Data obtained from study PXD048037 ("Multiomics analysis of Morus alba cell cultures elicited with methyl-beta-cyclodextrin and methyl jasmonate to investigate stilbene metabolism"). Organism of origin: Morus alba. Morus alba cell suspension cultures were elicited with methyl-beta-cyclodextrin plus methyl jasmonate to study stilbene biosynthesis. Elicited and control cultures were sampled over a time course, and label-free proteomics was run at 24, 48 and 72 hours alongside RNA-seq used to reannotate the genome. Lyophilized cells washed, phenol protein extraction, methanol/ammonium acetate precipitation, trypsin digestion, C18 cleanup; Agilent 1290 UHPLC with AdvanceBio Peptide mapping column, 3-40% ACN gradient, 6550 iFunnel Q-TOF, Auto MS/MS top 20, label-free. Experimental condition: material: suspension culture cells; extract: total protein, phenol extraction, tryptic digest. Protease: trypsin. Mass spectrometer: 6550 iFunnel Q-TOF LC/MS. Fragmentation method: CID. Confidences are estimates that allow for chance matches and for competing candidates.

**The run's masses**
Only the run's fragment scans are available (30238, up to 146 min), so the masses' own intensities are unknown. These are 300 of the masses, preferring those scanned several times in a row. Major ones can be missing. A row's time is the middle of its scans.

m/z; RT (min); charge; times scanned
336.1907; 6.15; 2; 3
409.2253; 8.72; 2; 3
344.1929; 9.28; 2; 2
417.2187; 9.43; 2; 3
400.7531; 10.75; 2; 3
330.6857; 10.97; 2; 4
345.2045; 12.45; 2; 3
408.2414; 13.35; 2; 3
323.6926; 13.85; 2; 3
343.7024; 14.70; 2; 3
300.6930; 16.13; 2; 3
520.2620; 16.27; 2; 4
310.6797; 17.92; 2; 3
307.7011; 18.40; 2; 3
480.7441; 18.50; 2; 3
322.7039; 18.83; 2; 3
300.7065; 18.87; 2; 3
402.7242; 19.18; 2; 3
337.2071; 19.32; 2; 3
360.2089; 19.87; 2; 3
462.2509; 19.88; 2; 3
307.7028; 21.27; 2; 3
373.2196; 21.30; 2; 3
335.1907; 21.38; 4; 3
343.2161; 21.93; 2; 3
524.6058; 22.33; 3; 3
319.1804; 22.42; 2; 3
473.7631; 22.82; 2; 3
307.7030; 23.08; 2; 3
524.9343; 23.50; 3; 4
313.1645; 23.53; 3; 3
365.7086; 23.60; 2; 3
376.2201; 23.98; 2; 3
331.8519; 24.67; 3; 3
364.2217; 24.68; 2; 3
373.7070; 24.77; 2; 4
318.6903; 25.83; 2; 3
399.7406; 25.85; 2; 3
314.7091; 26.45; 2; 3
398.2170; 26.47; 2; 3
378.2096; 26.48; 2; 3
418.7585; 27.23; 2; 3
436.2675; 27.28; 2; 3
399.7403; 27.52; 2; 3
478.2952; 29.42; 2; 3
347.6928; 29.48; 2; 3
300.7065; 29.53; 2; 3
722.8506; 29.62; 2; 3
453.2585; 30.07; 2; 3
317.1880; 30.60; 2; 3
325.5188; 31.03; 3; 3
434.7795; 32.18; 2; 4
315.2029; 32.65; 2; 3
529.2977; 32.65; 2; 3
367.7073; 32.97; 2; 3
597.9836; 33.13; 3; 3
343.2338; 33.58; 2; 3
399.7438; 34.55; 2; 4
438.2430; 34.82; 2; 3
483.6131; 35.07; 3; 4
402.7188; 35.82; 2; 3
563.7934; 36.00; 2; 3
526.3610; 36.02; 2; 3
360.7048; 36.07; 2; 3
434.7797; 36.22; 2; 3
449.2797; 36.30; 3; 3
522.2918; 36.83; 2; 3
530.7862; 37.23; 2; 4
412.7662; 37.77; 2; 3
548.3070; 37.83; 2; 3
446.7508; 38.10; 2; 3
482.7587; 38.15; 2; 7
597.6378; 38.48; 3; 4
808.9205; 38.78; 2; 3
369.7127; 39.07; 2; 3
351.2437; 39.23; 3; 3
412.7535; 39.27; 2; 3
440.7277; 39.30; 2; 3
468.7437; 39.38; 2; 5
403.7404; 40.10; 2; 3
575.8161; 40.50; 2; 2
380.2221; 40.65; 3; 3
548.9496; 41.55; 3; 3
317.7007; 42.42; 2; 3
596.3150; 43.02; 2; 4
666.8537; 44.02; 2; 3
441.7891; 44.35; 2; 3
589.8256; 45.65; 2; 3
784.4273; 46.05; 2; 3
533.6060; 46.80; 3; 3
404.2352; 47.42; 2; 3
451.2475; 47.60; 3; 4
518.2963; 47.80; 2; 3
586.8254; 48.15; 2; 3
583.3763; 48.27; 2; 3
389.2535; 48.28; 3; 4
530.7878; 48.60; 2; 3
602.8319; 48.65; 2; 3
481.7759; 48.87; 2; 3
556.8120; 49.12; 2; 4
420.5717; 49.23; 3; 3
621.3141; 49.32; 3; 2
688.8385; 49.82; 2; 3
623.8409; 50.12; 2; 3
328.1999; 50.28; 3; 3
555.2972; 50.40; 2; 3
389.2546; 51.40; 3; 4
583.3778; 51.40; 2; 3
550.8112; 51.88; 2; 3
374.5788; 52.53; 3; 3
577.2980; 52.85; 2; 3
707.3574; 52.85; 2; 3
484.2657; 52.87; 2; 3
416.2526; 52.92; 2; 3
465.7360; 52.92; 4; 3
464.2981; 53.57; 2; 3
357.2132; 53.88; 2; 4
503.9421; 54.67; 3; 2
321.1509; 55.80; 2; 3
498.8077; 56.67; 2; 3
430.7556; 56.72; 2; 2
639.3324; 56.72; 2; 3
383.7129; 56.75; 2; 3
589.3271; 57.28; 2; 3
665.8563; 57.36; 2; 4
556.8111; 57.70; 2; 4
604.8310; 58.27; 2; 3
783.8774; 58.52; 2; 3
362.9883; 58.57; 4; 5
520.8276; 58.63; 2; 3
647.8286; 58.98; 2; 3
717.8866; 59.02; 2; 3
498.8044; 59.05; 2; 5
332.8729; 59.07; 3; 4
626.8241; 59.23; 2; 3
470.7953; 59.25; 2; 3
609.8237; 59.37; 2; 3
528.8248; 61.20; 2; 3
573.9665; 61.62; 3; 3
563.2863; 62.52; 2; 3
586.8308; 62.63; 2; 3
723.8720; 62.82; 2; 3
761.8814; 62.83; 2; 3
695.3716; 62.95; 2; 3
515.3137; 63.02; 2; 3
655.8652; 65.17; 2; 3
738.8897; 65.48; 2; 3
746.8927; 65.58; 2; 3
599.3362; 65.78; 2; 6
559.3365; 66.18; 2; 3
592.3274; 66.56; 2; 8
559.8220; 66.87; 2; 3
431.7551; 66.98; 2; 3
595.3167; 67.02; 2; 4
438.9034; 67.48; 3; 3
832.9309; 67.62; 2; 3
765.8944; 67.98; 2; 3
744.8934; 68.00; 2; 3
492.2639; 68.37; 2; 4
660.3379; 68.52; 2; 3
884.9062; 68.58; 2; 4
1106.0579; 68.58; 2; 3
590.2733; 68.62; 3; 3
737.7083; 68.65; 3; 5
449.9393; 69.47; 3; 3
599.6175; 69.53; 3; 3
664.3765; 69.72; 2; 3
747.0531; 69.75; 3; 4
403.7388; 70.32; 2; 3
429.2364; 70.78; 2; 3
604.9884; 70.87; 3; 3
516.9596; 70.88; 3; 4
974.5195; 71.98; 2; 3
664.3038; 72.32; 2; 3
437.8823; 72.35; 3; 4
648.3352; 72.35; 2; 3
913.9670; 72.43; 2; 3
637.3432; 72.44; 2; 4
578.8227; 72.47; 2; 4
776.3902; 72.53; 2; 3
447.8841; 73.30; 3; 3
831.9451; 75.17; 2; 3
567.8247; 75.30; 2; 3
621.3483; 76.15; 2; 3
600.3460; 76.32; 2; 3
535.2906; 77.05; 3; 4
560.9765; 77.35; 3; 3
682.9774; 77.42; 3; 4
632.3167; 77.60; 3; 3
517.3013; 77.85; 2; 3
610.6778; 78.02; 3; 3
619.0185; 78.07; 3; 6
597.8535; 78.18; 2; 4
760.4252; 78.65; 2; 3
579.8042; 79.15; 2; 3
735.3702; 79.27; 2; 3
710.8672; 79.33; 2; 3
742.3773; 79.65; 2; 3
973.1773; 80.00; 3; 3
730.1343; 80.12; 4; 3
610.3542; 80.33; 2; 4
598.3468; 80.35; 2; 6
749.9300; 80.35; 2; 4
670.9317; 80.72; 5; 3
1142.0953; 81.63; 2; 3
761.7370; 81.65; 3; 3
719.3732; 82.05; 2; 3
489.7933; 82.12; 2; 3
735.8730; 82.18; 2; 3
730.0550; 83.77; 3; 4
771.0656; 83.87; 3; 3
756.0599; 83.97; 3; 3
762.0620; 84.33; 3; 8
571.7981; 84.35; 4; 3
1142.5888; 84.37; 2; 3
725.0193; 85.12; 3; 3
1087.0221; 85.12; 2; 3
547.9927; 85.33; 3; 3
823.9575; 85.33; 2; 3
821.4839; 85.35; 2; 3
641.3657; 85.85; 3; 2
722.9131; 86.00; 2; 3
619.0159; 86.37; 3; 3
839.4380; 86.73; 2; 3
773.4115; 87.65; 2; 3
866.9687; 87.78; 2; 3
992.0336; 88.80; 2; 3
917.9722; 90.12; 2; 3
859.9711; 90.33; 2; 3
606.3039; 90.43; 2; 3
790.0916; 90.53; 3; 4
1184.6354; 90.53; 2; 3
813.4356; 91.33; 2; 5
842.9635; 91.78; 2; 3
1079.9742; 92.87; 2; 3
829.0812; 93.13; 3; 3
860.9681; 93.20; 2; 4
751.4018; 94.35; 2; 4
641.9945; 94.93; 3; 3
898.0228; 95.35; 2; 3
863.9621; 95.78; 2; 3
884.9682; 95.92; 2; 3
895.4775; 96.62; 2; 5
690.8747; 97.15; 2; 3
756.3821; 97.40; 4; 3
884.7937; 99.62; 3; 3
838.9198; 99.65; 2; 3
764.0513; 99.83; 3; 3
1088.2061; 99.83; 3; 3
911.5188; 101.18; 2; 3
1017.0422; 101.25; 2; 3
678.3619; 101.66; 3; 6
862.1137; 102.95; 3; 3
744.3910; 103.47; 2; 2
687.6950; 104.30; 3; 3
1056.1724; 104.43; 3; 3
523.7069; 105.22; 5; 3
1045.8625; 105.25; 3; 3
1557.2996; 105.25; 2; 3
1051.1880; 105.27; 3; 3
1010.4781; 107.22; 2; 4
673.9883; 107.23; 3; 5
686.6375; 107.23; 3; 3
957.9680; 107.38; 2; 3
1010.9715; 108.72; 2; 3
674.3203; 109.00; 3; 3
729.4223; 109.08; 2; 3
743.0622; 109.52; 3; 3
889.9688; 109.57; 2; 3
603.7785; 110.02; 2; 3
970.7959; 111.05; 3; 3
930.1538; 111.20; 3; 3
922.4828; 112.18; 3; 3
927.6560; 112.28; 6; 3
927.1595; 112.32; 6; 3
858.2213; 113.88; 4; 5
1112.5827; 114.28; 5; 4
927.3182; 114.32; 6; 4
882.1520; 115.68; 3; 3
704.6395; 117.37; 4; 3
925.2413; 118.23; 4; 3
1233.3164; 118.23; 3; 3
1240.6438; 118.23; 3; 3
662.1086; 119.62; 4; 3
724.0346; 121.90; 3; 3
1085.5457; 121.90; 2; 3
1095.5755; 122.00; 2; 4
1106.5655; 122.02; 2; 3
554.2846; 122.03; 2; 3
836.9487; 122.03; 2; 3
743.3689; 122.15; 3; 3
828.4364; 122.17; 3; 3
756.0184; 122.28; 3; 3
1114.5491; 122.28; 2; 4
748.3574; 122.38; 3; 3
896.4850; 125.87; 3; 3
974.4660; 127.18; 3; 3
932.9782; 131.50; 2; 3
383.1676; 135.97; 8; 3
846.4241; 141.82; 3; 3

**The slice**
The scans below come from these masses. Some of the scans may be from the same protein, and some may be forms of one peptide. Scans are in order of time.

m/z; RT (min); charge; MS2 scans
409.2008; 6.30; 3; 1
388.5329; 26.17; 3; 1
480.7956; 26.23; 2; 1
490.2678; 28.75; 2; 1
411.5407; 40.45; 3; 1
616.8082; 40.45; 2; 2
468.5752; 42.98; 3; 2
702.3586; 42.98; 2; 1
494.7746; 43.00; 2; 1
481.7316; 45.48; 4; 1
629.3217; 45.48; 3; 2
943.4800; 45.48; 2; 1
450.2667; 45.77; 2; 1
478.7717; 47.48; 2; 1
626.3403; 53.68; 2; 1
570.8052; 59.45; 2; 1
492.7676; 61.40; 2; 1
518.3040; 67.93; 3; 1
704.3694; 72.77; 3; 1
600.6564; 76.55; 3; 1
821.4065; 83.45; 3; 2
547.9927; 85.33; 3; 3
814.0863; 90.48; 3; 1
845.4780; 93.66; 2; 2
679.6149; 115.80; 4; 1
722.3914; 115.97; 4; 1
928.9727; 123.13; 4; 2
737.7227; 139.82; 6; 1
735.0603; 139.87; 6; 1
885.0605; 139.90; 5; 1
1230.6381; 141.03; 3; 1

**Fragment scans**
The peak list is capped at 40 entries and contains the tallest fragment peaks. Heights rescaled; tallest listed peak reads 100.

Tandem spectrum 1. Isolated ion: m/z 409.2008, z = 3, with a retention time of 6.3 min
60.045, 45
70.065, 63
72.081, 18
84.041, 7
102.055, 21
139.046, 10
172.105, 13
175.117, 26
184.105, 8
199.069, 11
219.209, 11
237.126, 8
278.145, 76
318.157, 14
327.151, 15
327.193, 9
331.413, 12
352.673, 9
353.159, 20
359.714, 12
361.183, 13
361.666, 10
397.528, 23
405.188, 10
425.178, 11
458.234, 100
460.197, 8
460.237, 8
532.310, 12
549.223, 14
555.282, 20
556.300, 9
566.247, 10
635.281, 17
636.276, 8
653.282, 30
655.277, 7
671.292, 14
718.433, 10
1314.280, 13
Peptide matches: {"EDKPNSPPEGR": "90%"}
From: L-ascorbate peroxidase (APX, A0A2P1EDR3, Morus alba)
Peak identities: y4 458.23, y5^2 278.15, Imm-P 70.07, Imm-S 60.05, b6-H2O 653.28, y1 175.12, a1 102.06, y5 555.28, b6 671.29, y3 361.18, b5-H2O 566.25

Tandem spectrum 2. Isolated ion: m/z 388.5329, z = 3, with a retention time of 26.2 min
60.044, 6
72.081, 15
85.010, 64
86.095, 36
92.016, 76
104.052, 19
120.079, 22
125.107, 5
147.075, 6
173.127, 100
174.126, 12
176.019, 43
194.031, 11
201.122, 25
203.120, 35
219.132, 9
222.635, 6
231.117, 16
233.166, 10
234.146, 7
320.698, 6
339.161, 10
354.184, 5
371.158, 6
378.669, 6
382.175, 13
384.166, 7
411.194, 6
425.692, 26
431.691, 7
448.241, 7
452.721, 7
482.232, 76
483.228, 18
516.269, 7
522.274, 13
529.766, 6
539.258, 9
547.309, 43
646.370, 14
Peptide matches: {"SLLSSHYSNR": "90%"}
From: GBF-interacting protein 1 N-terminal domain-containing protein (L484_013447, W9QL32, Morus notabilis)
Peak identities: a2 173.13, y8^2 482.23, Imm-L/I 86.10, y7^2 425.69, b2 201.12, y6^2 382.18, y4 539.26, a1 60.04, y9-H2O^2 529.77

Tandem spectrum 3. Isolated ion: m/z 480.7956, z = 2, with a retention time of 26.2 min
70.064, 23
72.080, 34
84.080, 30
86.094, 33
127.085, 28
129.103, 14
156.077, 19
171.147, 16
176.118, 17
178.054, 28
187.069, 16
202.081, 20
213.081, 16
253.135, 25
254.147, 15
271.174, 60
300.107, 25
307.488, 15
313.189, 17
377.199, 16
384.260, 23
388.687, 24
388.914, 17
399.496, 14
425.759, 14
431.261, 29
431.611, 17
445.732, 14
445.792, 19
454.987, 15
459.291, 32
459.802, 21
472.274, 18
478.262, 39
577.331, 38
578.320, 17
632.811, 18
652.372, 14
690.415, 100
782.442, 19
Peptide matches: {"VK[+43.0058]VITTTR": "25%", "VK[+43.0058]IVTTTR": "10%"}
Two adjacent residues could be the other way round.
From: Eukaryotic translation initiation factor 3 subunit G (L484_010880, W9R6V2, Morus notabilis), if the peptide is right
Peak identities (best match): y6 690.42, b2 271.17, y4 478.26, Imm-V 72.08, Imm-L/I 86.09, y7^2 431.26, K[+43.0058]VI internal 384.26, p-NH3^2 472.27, b2-NH3 254.15

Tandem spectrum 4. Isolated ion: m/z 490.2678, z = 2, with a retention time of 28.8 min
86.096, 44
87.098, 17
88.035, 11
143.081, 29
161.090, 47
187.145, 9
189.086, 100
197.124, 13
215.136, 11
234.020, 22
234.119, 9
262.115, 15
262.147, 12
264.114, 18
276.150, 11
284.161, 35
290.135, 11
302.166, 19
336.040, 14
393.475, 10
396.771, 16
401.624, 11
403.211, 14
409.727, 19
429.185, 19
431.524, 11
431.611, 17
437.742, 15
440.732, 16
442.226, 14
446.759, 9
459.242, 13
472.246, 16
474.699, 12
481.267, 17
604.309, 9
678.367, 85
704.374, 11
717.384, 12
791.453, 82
Peptide matches: {"STLTTSIEK": "85%"}
From: Thioredoxin M4 (L484_002920, W9QYV9, Morus notabilis)
Peak identities: b2 189.09, y6 678.37, y7 791.45, a2 161.09, Imm-L/I 86.10, b3-H2O 284.16, b3 302.17, p-H2O^2 481.27, y8-H2O^2 437.74, b4 403.21, y4-NH3 459.24, b7 704.37, TL internal 215.14, TTS internal 290.14, y2 276.15, y8^2 446.76

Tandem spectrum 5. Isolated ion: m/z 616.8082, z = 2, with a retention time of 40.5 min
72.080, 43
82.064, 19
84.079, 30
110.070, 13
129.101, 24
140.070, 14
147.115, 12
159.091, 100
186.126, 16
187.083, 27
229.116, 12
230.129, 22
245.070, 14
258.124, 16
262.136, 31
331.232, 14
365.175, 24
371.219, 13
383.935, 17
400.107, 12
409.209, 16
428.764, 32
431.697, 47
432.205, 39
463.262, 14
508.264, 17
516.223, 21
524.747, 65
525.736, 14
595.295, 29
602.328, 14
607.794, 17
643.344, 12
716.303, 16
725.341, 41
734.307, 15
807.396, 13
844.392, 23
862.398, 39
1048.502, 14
Peptide matches: {"LAWHSAGTFDK": "99%"}
From: L-ascorbate peroxidase (APX, A0A2P1EDR3, Morus alba)
Peak identities: Imm-W 159.09, y9^2 524.75, y8^2 431.70, y7 725.34, y8 862.40, y2 262.14, Imm-K-NH3 84.08, b5 595.30, y1-H2O 129.10, y8-H2O 844.39, AW-CO internal 230.13, y9-NH3^2 516.22, p-H2O^2 607.79, b4 508.26, AW internal 258.12, y3 409.21, y9 1048.50, Imm-H 110.07, y1 147.12

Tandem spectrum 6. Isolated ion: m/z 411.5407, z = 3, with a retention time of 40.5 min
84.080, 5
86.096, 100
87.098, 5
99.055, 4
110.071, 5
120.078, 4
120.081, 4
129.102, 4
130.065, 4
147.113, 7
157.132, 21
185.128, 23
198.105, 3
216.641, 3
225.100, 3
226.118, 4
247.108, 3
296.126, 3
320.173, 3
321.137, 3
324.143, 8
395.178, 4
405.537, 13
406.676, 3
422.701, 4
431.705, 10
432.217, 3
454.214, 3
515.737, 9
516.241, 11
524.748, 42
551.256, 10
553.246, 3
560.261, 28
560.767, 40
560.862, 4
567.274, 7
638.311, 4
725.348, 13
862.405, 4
Same neutral mass as scan 5, in a different charge state and at about the same time. Recurring here: scan 5's y1, y7, y8, y8^2 and y9^2.
Peptide matches: {"LAWHSAGTFDK": "99%"}
From: L-ascorbate peroxidase (APX, A0A2P1EDR3, Morus alba)
Peak identities: Imm-L/I 86.10, y9^2 524.75, y10^2 560.26, b2 185.13, a2 157.13, p-H2O^3 405.54, y7 725.35, y9-NH3^2 516.24, y8^2 431.71, y10-H2O^2 551.26, y9-H2O^2 515.74, WH internal 324.14, y5 567.27, y1 147.11, Imm-K-NH3 84.08, Imm-L/I+i 87.10, Imm-H 110.07, y1-H2O 129.10, Imm-F 120.08, y8 862.41, y6 638.31, y8-H2O^2 422.70, HS internal 225.10

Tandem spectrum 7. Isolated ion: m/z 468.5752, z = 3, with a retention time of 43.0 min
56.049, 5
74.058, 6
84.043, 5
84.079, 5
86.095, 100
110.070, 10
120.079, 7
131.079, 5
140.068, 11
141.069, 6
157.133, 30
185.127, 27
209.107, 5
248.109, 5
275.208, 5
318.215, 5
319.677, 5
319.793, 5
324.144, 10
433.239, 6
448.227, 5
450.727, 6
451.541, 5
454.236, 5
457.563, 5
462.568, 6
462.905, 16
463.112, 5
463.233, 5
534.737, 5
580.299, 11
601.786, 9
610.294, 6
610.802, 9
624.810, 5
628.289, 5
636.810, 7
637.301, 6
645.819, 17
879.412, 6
Peptide matches: {"LAWHSAGTFDKK[+43.0058]": "20%", "LAWHSAGTFDK[+43.0058]K": "15%"}
The fragments leave the site open.
From: L-ascorbate peroxidase (APX, A0A2P1EDR3, Morus alba), if the peptide is right
Peak identities (best match): Imm-L/I 86.10, a2 157.13, b2 185.13, y11^2 645.82, p-NH3^3 462.91, y4 580.30, Imm-H 110.07, WH internal 324.14, y10-NH3^2 601.79, y11-H2O^2 636.81, Imm-F 120.08, y3 433.24, y11-NH3^2 637.30, y8-NH3 879.41, p-H2O^3 462.57, y10^2 610.29, y2 318.22, Imm-K-NH3 84.08

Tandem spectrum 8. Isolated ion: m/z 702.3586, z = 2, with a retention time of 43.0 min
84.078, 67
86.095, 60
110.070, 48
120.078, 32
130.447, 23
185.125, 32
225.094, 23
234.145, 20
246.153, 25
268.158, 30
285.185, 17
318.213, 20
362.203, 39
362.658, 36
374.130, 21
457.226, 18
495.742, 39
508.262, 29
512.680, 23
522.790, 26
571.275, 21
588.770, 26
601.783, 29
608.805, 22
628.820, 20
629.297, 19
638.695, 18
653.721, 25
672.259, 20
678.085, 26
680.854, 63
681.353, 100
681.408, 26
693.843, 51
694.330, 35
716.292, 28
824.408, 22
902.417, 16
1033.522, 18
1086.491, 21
Against scan 5, the neutral mass is about 171.10 Da heavier. Shared peaks include scan 5's b4. Shifted by that mass: that scan's y1 to 318.21 (y2 here), y8 to 1033.52 (y9 here).
Peptide matches: {"LAWHSAGTFDK[+43.0058]K": "75%", "LAWHSAGTFDKK[+43.0058]": "10%"}
The fragments leave the site open.
From: L-ascorbate peroxidase (APX, A0A2P1EDR3, Morus alba)
Peak identities (best match): y5 681.35, Imm-L/I 86.10, p-NH3^2 693.84, Imm-H 110.07, b2 185.13, Imm-F 120.08, y10-NH3^2 601.78, b4 508.26, b8 824.41, b10 1086.49, y2 318.21, b11^2 629.30, y9 1033.52

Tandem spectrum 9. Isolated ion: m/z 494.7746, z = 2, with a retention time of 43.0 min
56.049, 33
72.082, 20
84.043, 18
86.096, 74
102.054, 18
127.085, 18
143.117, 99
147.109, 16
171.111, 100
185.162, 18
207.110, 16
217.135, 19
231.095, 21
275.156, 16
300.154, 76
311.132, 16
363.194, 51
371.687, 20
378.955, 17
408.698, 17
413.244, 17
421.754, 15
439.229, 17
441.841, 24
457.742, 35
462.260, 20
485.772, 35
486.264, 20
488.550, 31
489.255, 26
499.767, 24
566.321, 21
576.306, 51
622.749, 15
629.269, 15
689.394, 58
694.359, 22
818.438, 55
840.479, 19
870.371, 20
Peptide matches: {"GLEINVSTR": "99%"}
From: VQ domain-containing protein (L484_021565, W9RSU9, Morus notabilis)
Peak identities: b2 171.11, a2 143.12, b3 300.15, Imm-L/I 86.10, y6 689.39, y7 818.44, y3 363.19, y5 576.31, y8-NH3^2 457.74, p-H2O^2 485.77, p-NH3^2 486.26, y4 462.26, Imm-V 72.08, Imm-E-H2O 84.04, Imm-E 102.05, b4 413.24

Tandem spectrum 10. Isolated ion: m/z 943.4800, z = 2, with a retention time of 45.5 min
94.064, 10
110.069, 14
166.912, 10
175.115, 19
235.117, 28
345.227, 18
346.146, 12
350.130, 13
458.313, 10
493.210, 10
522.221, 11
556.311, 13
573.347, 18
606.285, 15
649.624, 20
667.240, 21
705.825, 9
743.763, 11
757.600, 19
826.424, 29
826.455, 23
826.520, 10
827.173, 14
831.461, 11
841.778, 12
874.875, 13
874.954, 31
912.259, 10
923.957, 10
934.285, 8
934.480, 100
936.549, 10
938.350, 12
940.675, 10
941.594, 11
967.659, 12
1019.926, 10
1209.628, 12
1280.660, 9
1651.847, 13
Peptide matches: {"HPEELAHGANSGLDIAVR": "90%"}
From: L-ascorbate peroxidase (APX, A0A2P1EDR3, Morus alba)
Peak identities: p-H2O^2 934.48, y17^2 874.95, y16^2 826.42, b2 235.12, y5 573.35, y3 345.23, b5 606.29, Imm-H 110.07, y16 1651.85, y5-NH3 556.31, y12 1209.63, b3-H2O 346.15, y4 458.31, b4 493.21, b14-H2O^2 705.83, y13 1280.66

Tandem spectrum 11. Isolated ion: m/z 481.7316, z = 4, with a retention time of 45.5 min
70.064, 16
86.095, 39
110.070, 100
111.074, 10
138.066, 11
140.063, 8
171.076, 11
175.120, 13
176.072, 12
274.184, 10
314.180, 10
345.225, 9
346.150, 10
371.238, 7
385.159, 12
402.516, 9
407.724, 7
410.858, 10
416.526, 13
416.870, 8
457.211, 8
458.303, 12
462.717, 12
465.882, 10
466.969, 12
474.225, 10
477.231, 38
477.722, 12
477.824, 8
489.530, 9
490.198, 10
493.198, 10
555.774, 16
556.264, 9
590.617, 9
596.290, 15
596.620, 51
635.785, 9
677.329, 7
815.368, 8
Peptide matches: {"HPEELAHGANSGLDIAVR and a calcium ion in place of two protons (+37.947 Da), position not fixed by the fragments": "40%"}
From: L-ascorbate peroxidase (APX, A0A2P1EDR3, Morus alba), if the peptide is right
Peak identities: Imm-H 110.07, Imm-L/I 86.10, p-H2O^4 477.23, y11^2 555.77, Imm-P 70.06, y17^3 596.29, y1 175.12, y12^3 416.53, b9-H2O^2 462.72, y4 458.30, Imm-H+i 111.07, b4 493.20, y2 274.18, b3-H2O 346.15, b14^3 489.53, y3 345.23, b6 677.33

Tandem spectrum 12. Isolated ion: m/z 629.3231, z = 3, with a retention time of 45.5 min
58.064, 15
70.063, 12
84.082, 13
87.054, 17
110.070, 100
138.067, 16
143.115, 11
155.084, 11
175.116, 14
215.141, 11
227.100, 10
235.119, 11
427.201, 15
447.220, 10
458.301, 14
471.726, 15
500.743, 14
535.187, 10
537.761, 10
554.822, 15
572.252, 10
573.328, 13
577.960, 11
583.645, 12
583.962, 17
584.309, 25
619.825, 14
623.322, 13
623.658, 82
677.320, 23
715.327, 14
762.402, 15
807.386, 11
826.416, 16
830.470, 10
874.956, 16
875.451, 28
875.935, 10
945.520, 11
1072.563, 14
The same neutral mass as scan 10, in a different charge state and at about the same time. Shared peaks include scan 10's b2, y16^2 and y17^2.
Peptide matches: {"HPEELAHGANSGLDIAVR": "99%"}
From: L-ascorbate peroxidase (APX, A0A2P1EDR3, Morus alba)
Peak identities: Imm-H 110.07, p-NH3^3 623.66, y17^2+i 875.45, b6 677.32, Imm-N 87.05, y17^2 874.96, y16^2 826.42, b8-H2O^2 427.20, b9^2 471.73, y4 458.30, y11 1072.56, y1 175.12, y5 573.33, p-H2O^3 623.32, Imm-P 70.06, b2 235.12, PE internal 227.10, b11^2 572.25, y8 830.47

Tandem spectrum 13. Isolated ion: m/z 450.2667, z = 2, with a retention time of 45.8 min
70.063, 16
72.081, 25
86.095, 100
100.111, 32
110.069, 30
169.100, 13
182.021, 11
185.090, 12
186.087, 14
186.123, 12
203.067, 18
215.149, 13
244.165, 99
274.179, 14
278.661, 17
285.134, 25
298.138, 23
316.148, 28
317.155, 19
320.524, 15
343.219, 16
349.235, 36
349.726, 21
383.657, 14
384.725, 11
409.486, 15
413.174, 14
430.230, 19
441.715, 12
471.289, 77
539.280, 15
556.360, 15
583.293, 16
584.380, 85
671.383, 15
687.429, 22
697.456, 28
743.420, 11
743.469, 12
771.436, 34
Peptide matches: {"DSIIGAVPK": "85%"}
From: Thioredoxin M4 (L484_002920, W9QYV9, Morus notabilis)
Peak identities: Imm-L/I 86.10, y2 244.17, y6 584.38, y5 471.29, y7^2 349.24, b3 316.15, y7 697.46, Imm-V 72.08, b3-H2O 298.14, b2 203.07, Imm-P 70.06, b6-H2O 539.28

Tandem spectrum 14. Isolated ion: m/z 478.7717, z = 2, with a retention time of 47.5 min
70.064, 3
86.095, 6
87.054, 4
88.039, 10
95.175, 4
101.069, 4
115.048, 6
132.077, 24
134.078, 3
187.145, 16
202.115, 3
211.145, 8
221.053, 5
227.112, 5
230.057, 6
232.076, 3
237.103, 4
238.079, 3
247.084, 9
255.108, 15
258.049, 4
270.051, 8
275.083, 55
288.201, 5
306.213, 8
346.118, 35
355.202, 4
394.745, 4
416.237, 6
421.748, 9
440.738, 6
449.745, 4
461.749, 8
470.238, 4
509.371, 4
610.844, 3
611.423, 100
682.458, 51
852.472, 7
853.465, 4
Peptide matches: {"NC[+57.0215]APLILR": "95%"}
From: L-ascorbate peroxidase (APX, A0A2P1EDR3, Morus alba)
Peak identities: y5 611.42, b2 275.08, y6 682.46, b3 346.12, y7^2 421.75, a2 247.08, PL internal 211.15, y5^2 306.21, Imm-L/I 86.10, y2 288.20, b2-NH3 258.05, a1 87.05, Imm-P 70.06, C[+57.0215]A internal 232.08

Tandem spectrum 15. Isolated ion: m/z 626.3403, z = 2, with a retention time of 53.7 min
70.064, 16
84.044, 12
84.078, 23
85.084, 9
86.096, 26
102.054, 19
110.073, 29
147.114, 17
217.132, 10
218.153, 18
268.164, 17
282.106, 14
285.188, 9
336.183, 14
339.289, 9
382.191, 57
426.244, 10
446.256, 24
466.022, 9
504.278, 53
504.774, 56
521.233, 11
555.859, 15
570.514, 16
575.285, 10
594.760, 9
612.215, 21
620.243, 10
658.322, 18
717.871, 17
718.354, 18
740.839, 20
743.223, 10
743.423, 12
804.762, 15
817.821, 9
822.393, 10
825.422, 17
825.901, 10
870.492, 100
Peptide matches: {"MIHPIVDDLAK": "98%"}
From: Thioredoxin M4 (L484_002920, W9QYV9, Morus notabilis)
Peak identities: y8 870.49, b3 382.19, y9^2 504.28, Imm-H 110.07, Imm-L/I 86.10, y4 446.26, y2 218.15, y1 147.11, Imm-P 70.06

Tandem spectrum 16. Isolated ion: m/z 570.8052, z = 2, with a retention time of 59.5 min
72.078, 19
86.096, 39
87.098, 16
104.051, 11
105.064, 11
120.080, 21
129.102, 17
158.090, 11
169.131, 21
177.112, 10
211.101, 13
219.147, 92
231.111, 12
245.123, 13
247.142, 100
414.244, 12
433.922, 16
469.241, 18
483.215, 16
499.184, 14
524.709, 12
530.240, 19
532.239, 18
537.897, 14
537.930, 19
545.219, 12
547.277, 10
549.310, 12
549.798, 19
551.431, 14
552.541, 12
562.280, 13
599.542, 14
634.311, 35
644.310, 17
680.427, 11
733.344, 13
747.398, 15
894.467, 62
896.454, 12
Peptide matches: {"VFFLDGSGK[+43.0058]K": "35%"}
From: inorganic diphosphatase (L484_010420, W9QRG5, Morus notabilis), if the peptide is right
Peak identities: b2 247.14, a2 219.15, y8 894.47, Imm-L/I 86.10, y6 634.31, Imm-F 120.08, Imm-V 72.08, y1-H2O 129.10, y7 747.40

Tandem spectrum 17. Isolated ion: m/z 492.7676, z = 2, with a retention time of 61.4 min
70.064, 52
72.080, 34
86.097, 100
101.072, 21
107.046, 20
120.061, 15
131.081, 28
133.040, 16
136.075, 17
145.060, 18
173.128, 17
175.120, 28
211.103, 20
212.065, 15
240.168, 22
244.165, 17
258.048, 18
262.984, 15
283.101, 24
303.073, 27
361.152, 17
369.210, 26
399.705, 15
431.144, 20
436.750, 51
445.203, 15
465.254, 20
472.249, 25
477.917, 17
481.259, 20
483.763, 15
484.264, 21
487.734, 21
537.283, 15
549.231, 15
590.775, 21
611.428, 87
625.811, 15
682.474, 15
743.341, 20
Peptide matches: no confident match

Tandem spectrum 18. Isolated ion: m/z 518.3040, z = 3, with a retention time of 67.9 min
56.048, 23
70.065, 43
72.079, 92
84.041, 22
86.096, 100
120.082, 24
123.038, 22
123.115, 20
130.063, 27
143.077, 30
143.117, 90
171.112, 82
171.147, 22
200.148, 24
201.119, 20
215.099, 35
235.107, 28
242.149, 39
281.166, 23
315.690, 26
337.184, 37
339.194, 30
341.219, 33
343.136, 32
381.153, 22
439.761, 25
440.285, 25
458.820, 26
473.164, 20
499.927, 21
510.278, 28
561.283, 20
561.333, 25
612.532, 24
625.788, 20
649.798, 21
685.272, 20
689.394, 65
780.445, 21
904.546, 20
Peptide matches: {"AVAVVVDPIQSVKGK[+43.0058]": "35%", "AVAVVVDPIQSVK[+43.0058]GK": "5%"}
The fragments leave the site open.
From: 26S proteasome non-ATPase regulatory subunit 14 (L484_003377, W9R085, Morus notabilis), if the peptide is right
Peak identities (best match): Imm-L/I 86.10, Imm-V 72.08, a2 143.12, b2 171.11, y6 689.39, Imm-P 70.07, b3 242.15, b4 341.22, b5 440.29, y5 561.33, y5^2 281.17

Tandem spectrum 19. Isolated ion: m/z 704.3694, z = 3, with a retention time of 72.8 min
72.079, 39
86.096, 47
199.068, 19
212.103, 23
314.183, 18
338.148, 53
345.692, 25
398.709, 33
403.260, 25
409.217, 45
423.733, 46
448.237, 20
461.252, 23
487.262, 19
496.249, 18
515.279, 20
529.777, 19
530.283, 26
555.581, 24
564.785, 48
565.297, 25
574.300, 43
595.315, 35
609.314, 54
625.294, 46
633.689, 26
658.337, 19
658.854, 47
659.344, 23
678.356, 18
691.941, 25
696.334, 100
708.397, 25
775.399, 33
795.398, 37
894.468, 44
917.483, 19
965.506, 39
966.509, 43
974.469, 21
Peptide matches: {"EHAPVALGAAGTAAVVAESYAR": "99%"}
From: 3-isopropylmalate dehydratase small subunit (L484_024082, W9RQ13, Morus notabilis)
Peak identities: y6 696.33, b14^2 609.31, b3 338.15, b13-H2O^2 564.79, b15^2 658.85, Imm-L/I 86.10, y5 625.29, b9^2 423.73, y3 409.22, y8 894.47, y9+i 966.51, Imm-V 72.08, y9 965.51, y7 795.40, b8 775.40, b16^2 708.40, b10 917.48, y4 496.25

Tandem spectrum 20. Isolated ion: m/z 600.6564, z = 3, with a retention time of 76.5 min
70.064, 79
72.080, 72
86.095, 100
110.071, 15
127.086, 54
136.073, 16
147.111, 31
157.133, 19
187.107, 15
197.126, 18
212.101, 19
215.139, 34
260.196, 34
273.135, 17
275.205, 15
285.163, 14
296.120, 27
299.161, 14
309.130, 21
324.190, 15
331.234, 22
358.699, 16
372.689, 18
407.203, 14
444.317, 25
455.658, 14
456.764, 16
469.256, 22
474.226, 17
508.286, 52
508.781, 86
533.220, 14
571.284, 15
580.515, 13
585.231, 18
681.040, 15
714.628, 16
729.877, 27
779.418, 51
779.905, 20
Peptide matches: {"EIVGNHSDIDIYLALK": "90%"}
From: GBF-interacting protein 1 N-terminal domain-containing protein (L484_013447, W9QL32, Morus notabilis)
Peak identities: Imm-L/I 86.10, Imm-V 72.08, y14^2 779.42, a2 215.14, y2 260.20, y1 147.11, y13^2 729.88, y4 444.32, y3 331.23, GNH internal 309.13, b9-H2O^2 474.23, Imm-Y 136.07, Imm-H 110.07, b3-H2O 324.19

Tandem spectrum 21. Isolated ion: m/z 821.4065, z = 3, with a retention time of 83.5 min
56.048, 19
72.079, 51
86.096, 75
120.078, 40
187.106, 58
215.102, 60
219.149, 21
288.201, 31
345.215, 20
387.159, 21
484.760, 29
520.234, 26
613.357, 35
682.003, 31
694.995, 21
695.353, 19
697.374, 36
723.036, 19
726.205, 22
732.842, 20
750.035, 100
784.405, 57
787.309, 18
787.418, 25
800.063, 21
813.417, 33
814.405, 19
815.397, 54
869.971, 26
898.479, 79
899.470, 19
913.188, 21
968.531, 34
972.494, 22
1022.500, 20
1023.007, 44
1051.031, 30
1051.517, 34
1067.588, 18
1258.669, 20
Peptide matches: {"DVFGTM[+15.9949]GLSDQDIVALSGGHTLGR": "90%"}
From: L-ascorbate peroxidase (APX, A0A2P1EDR3, Morus alba)
Peak identities: y22^3 750.04, y18^2 898.48, Imm-L/I 86.10, b2 215.10, a2 187.11, y8 784.41, p-H2O^3 815.40, Imm-V 72.08, y20^2+i 1023.01, Imm-F 120.08, y7 697.37, y10 968.53, y16^2 813.42, y21^2 1051.03, y10^2 484.76, b5 520.23, y17^2 869.97, y20^2 1022.50, y11 1067.59

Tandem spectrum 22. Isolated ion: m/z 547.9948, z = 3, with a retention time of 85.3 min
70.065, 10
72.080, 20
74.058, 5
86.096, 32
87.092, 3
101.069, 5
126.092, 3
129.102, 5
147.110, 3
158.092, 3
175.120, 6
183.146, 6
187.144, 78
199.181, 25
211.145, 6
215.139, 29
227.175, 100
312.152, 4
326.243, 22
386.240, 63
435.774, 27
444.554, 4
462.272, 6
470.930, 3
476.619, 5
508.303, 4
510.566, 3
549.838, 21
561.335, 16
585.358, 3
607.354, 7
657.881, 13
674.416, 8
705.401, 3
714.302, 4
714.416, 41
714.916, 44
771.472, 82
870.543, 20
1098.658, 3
Peptide matches: {"TLLTDPIFRPLVEK": "90%"}
From: L-ascorbate peroxidase (APX, A0A2P1EDR3, Morus alba)
Peak identities: a2 187.14, y12^2+i 714.92, y12^2 714.42, Imm-L/I 86.10, b2 215.14, y9^2 549.84, Imm-V 72.08, y11^2 657.88, Imm-P 70.07, y10^2 607.35, y1-H2O 129.10, y1 147.11, y12-H2O^2 705.40, y5 585.36, y9 1098.66
Likely co-fragmented peptide: LLVPLVSSLR/2 at m/z 548.86, with y1 175.12, b2 227.18, b3 326.24, y5 561.34, y6 674.42, y7 771.47, y8 870.54

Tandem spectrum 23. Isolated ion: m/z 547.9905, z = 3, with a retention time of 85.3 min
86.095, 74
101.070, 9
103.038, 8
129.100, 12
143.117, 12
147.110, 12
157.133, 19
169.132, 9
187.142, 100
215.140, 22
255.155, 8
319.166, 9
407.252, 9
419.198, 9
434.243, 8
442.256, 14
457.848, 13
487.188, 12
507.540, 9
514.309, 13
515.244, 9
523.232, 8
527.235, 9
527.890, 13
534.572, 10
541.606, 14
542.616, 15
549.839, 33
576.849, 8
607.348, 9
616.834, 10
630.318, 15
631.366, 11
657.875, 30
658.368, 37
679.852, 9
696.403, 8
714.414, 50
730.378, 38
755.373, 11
Same precursor as scan 22 and at about the same time. Shared peaks include scan 22's b2, y1, y9^2, y10^2, y11^2 and y12^2.
Peptide matches: {"TLLTDPIFRPLVEK": "90%"}
From: L-ascorbate peroxidase (APX, A0A2P1EDR3, Morus alba)
Peak identities: a2 187.14, Imm-L/I 86.10, y12^2 714.41, y9^2 549.84, y11^2 657.88, b2 215.14, y13^3 514.31, y1 147.11, y10^2 607.35

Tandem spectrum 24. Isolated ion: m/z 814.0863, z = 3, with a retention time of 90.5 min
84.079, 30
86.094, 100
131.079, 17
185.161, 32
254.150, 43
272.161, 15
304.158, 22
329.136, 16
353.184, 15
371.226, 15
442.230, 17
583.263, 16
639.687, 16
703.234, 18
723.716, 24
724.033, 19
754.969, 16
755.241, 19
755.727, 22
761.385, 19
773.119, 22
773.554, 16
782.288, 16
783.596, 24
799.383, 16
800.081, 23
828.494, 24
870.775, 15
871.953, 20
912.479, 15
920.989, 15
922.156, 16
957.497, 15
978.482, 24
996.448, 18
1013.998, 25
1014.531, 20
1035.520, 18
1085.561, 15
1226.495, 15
Peptide matches: {"ASLVNDVDDVEK[+43.0058]HFPGTLTAIR": "30%"}
From: inorganic diphosphatase (L484_010420, W9QRG5, Morus notabilis), if the peptide is right
Peak identities: Imm-L/I 86.09, b3-H2O 254.15, y17^2 978.48, y8 828.49, y18^2 1035.52, LVND internal 442.23, a2 131.08, b6-NH3 583.26, y16-NH3^2 912.48, b3 272.16, y16^2 920.99, b4 371.23

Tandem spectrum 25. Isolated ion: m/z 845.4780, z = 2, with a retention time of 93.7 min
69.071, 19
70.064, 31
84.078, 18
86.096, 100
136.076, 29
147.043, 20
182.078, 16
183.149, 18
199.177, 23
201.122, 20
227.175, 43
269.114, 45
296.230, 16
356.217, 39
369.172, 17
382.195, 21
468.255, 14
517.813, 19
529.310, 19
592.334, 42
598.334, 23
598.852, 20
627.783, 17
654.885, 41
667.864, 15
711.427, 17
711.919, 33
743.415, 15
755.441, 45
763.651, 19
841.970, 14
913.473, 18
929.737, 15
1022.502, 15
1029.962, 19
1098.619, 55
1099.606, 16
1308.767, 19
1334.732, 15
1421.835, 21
Peptide matches: {"LLEPIKEQFPIISY": "75%", "LLEPIKEQFPILSY": "25%"}
The I/L forms fit the peaks equally well.
From: L-ascorbate peroxidase (APX, A0A2P1EDR3, Morus alba)
Peak identities (best match): Imm-L/I 86.10, b9 1098.62, y2 269.11, b2 227.18, y5 592.33, b11^2 654.89, b3 356.22, Imm-P 70.06, Imm-Y 136.08, b10^2 598.33, a2 199.18, y3 382.20, b12 1421.84, IS internal 201.12, b11 1308.77, b12^2 711.43, y1 182.08, y11^2 667.86, y11 1334.73

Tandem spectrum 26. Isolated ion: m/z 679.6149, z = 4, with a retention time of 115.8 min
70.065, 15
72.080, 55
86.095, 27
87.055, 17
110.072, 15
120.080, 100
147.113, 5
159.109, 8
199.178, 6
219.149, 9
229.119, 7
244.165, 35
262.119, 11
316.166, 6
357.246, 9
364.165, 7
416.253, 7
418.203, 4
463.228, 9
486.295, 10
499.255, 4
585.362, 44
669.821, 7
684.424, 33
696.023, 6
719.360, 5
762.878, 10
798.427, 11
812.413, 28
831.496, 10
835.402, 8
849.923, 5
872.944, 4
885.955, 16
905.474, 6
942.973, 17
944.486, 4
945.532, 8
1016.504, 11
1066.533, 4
Peptide matches: {"VSPWHDIPLHLGDGVFNFVVEIPK": "90%"}
From: inorganic diphosphatase (L484_010420, W9QRG5, Morus notabilis)
Peak identities: Imm-F 120.08, Imm-V 72.08, y5 585.36, y2 244.17, y6 684.42, b15^2 812.41, Imm-L/I 86.10, Imm-N 87.06, b17^2 942.97, b16^2 885.96, Imm-P 70.07, Imm-H 110.07, b18^2 1016.50, FN internal 262.12, b14^2 762.88, y4 486.30, y7 831.50, y3 357.25, HDIP internal 463.23, b7 835.40, y8 945.53, DI internal 229.12, y7^2 416.25, y1 147.11, b7^2 418.20

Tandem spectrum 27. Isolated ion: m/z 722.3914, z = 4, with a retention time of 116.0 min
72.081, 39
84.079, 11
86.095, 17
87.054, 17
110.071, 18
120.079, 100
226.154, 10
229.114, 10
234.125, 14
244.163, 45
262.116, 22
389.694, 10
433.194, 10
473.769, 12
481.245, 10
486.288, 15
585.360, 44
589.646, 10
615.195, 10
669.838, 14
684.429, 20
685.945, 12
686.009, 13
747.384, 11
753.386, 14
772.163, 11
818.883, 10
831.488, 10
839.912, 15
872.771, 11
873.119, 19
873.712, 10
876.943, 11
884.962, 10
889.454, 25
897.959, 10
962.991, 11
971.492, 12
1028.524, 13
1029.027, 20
Peptide matches: {"K[+43.0058]VSPWHDIPLHLGDGVFNFVVEIPK": "25%", "[+43.0058]-KVSPWHDIPLHLGDGVFNFVVEIPK": "10%"}
The fragments leave the site open.
From: inorganic diphosphatase (L484_010420, W9QRG5, Morus notabilis), if the peptide is right
Peak identities (best match): Imm-F 120.08, y2 244.16, y5 585.36, Imm-V 72.08, b16-NH3^2 889.45, FN internal 262.12, y6 684.43, b18^2+i 1029.03, Imm-H 110.07, Imm-L/I 86.10, Imm-N 87.05, y4 486.29, b15-NH3^2 839.91, b18^3 686.01, b18^2 1028.52, b17^2 971.49, Imm-K-NH3 84.08, DI internal 229.11, b16^2 897.96, y7 831.49, y2-H2O 226.15

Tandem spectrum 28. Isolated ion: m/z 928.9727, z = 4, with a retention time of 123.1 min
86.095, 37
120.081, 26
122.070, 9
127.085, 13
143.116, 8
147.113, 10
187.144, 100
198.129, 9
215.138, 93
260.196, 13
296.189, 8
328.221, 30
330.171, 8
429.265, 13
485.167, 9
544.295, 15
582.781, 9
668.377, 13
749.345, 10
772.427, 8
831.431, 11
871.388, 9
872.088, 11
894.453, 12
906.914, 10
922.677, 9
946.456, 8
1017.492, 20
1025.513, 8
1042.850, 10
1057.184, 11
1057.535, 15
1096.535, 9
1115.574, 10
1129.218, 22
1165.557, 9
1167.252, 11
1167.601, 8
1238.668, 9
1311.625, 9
Peptide matches: {"TLLTDPIFRPLVEK[+43.0058]YAADEDAFFADYAEAHLK": "35%"}
From: L-ascorbate peroxidase (APX, A0A2P1EDR3, Morus alba), if the peptide is right
Peak identities: a2 187.14, b2 215.14, Imm-L/I 86.10, b3 328.22, Imm-F 120.08, y29^3 1129.22, y9 1017.49, b5 544.30, b4 429.27, y2 260.20, y6 668.38, y7 831.43, y27^3 1057.18, y16^2 906.91, y13^2 749.35, y1 147.11, y15^2 871.39, y10^2 582.78, y11 1311.63, y8 946.46

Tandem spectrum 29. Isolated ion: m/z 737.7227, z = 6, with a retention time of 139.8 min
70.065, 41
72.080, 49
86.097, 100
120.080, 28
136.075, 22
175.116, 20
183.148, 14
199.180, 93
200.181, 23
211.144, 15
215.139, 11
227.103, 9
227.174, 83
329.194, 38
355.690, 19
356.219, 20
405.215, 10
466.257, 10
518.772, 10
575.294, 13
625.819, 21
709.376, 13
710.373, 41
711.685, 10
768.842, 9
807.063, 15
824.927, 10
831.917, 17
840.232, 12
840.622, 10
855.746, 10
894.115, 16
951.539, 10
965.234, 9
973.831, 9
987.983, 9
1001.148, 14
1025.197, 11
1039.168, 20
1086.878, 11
Peptide matches: {"LLEPIKEQFPIISYADFYQLAGVVAVEVTGGPEVPFHPGR with a potassium ion in place of a proton (+37.956 Da); the site is not settled": "40%"}
From: L-ascorbate peroxidase (APX, A0A2P1EDR3, Morus alba), if the peptide is right
Peak identities: Imm-L/I 86.10, a2 199.18, b2 227.17, Imm-V 72.08, Imm-P 70.07, y6 710.37, y3 329.19, Imm-F 120.08, Imm-Y 136.08, y12^2 625.82, b3 356.22, y6^2 355.69, PI internal 211.14, PI-CO internal 183.15, y11^2 575.29, YQL internal 405.22, y16^2 824.93, y4 466.26, EP internal 227.10

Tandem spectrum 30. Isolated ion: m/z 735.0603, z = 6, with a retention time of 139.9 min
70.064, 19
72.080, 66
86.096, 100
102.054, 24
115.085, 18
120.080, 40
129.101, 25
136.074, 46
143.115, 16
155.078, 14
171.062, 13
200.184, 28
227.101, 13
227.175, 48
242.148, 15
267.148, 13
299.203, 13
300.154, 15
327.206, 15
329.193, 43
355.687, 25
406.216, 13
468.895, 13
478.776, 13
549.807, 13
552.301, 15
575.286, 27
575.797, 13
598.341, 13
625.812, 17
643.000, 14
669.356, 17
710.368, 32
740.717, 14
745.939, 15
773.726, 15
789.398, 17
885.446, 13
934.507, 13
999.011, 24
Peptide matches: {"LLEPIKEQFPIISYADFYQLAGVVAVEVTGGPEVPFHPGR and a sodium ion in place of a proton (+21.982 Da), position not fixed by the fragments": "40%"}
From: L-ascorbate peroxidase (APX, A0A2P1EDR3, Morus alba), if the peptide is right
Peak identities: Imm-L/I 86.10, Imm-V 72.08, b2 227.18, Imm-Y 136.07, y3 329.19, Imm-F 120.08, y6 710.37, y11^2 575.29, y6^2 355.69, Imm-E 102.05, y20^2 999.01, Imm-P 70.06, y12^2 625.81, b13-H2O^2 745.94, QL internal 242.15, y17^2 885.45, EP internal 227.10, b9^2 549.81, b10^2 598.34, b8-NH3 934.51

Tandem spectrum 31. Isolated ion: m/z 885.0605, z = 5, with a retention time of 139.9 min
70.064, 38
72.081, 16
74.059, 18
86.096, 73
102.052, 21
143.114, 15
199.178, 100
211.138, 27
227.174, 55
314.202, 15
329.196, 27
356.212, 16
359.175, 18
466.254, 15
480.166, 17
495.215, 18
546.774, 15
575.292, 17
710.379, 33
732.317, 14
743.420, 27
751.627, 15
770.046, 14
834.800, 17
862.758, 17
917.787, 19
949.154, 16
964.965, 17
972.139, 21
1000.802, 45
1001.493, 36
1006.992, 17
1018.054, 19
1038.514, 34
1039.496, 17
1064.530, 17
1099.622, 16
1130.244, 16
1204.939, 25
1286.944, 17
Peptide matches: {"LLEPIKEQFPIISYADFYQLAGVVAVEVTGGPEVPFHPGR and a potassium ion in place of a proton (+37.956 Da), position not fixed by the fragments": "40%"}
From: L-ascorbate peroxidase (APX, A0A2P1EDR3, Morus alba), if the peptide is right
Peak identities: a2 199.18, Imm-L/I 86.10, b2 227.17, y28^3 1000.80, Imm-P 70.06, y29^3 1038.51, y6 710.38, y3 329.20, Imm-T 74.06, y20^2 1006.99, y11^2 575.29, Imm-V 72.08, b3 356.21, y10^2 546.77, y4 466.25

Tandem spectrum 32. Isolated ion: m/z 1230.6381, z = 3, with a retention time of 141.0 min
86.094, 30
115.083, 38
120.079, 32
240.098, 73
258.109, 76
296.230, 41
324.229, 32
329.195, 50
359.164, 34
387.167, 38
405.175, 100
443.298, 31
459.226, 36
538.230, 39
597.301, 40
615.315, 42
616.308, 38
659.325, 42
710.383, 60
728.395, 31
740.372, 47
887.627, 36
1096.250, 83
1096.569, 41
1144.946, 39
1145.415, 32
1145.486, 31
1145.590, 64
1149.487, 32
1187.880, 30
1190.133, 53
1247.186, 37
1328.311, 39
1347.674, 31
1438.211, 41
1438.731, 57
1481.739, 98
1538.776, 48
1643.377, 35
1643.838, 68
Peptide matches: {"EQFPIISYADFYQLAGVVAVEVTGGPEVPFHPGR": "60%"}
From: L-ascorbate peroxidase (APX, A0A2P1EDR3, Morus alba), if the peptide is right
Peak identities: b3 405.18, y28^2 1481.74, b2 258.11, b2-H2O 240.10, y6 710.38, y23^2 1190.13, y3 329.20, b5 615.32, y27^2 1438.21, b5-H2O 597.30, b3-H2O 387.17, y31^2 1643.38, PII internal 324.23, Imm-F 120.08, b6 728.40, y26-H2O^2 1347.67, Imm-L/I 86.09

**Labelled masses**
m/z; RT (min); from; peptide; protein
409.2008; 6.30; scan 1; EDKPNSPPEGR; APX
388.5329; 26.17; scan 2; SLLSSHYSNR; GBF-interacting protein 1 N-terminal domain-containing protein (W9QL32)
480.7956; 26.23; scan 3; VK[+43.0058]VITTTR (only a guess); Eukaryotic translation initiation factor 3 subunit G (W9R6V2), if the peptide is right
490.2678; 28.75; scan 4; STLTTSIEK; Thioredoxin M4 (W9QYV9)
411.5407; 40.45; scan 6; LAWHSAGTFDK; APX
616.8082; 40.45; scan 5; LAWHSAGTFDK; APX
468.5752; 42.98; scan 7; LAWHSAGTFDKK[+43.0058] (only a guess); APX, if the peptide is right
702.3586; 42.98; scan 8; LAWHSAGTFDK[+43.0058]K (site uncertain); APX
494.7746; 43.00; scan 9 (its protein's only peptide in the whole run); GLEINVSTR; VQ domain-containing protein (W9RSU9) (rests on one peptide)
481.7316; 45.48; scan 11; HPEELAHGANSGLDIAVR plus a calcium ion in place of two protons (+37.947 Da), site not determined (only a guess); APX, if the peptide is right
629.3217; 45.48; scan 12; HPEELAHGANSGLDIAVR; APX
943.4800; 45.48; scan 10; HPEELAHGANSGLDIAVR; APX
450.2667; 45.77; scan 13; DSIIGAVPK; Thioredoxin M4 (W9QYV9)
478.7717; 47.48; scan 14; NC[+57.0215]APLILR; APX
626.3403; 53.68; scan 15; MIHPIVDDLAK; Thioredoxin M4 (W9QYV9)
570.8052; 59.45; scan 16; VFFLDGSGK[+43.0058]K (only a guess); inorganic diphosphatase (W9QRG5), if the peptide is right
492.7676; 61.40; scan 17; unknown; -
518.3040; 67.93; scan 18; AVAVVVDPIQSVKGK[+43.0058] (only a guess); 26S proteasome non-ATPase regulatory subunit 14 (W9R085), if the peptide is right
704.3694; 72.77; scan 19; EHAPVALGAAGTAAVVAESYAR; 3-isopropylmalate dehydratase small subunit (W9RQ13)
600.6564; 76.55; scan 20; EIVGNHSDIDIYLALK; GBF-interacting protein 1 N-terminal domain-containing protein (W9QL32)
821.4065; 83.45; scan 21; DVFGTM[+15.9949]GLSDQDIVALSGGHTLGR; APX
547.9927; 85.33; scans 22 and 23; TLLTDPIFRPLVEK; APX
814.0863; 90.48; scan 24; ASLVNDVDDVEK[+43.0058]HFPGTLTAIR (only a guess); inorganic diphosphatase (W9QRG5), if the peptide is right
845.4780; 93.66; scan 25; LLEPIKEQFPIISY (I or L uncertain); APX
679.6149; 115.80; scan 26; VSPWHDIPLHLGDGVFNFVVEIPK; inorganic diphosphatase (W9QRG5)
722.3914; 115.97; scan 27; K[+43.0058]VSPWHDIPLHLGDGVFNFVVEIPK (only a guess); inorganic diphosphatase (W9QRG5), if the peptide is right
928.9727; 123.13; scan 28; TLLTDPIFRPLVEK[+43.0058]YAADEDAFFADYAEAHLK (only a guess); APX, if the peptide is right
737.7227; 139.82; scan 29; LLEPIKEQFPIISYADFYQLAGVVAVEVTGGPEVPFHPGR + a potassium ion in place of a proton (+37.956 Da) (site open) (only a guess); APX, if the peptide is right
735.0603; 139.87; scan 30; LLEPIKEQFPIISYADFYQLAGVVAVEVTGGPEVPFHPGR, carrying a sodium ion in place of a proton (+21.982 Da) at an undetermined site (only a guess); APX, if the peptide is right
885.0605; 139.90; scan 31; LLEPIKEQFPIISYADFYQLAGVVAVEVTGGPEVPFHPGR plus a potassium ion in place of a proton (+37.956 Da), site not determined (only a guess); APX, if the peptide is right
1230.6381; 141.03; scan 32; EQFPIISYADFYQLAGVVAVEVTGGPEVPFHPGR (uncertain); APX, if the peptide is right

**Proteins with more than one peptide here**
- Scans 1, 5, 6, 8, 10, 12, 14, 21, 22, 23 and 25: 8 peptides of L-ascorbate peroxidase (APX, A0A2P1EDR3, Morus alba). These scans cover residues 31-50, 62-93, 120-130, 143-166 and 209-222 of its 249 residues. Scans 7, 11, 28, 29, 30, 31 and 32 may belong here too.
- Scans 2 and 20: 2 peptides of GBF-interacting protein 1 N-terminal domain-containing protein (L484_013447, W9QL32, Morus notabilis). These scans cover residues 27-42 and 339-348 of its 854 residues.
- Scans 4, 13 and 15: 3 peptides of Thioredoxin M4 (L484_002920, W9QYV9, Morus notabilis). These scans cover residues 117-127 and 168-185 of its 187 residues.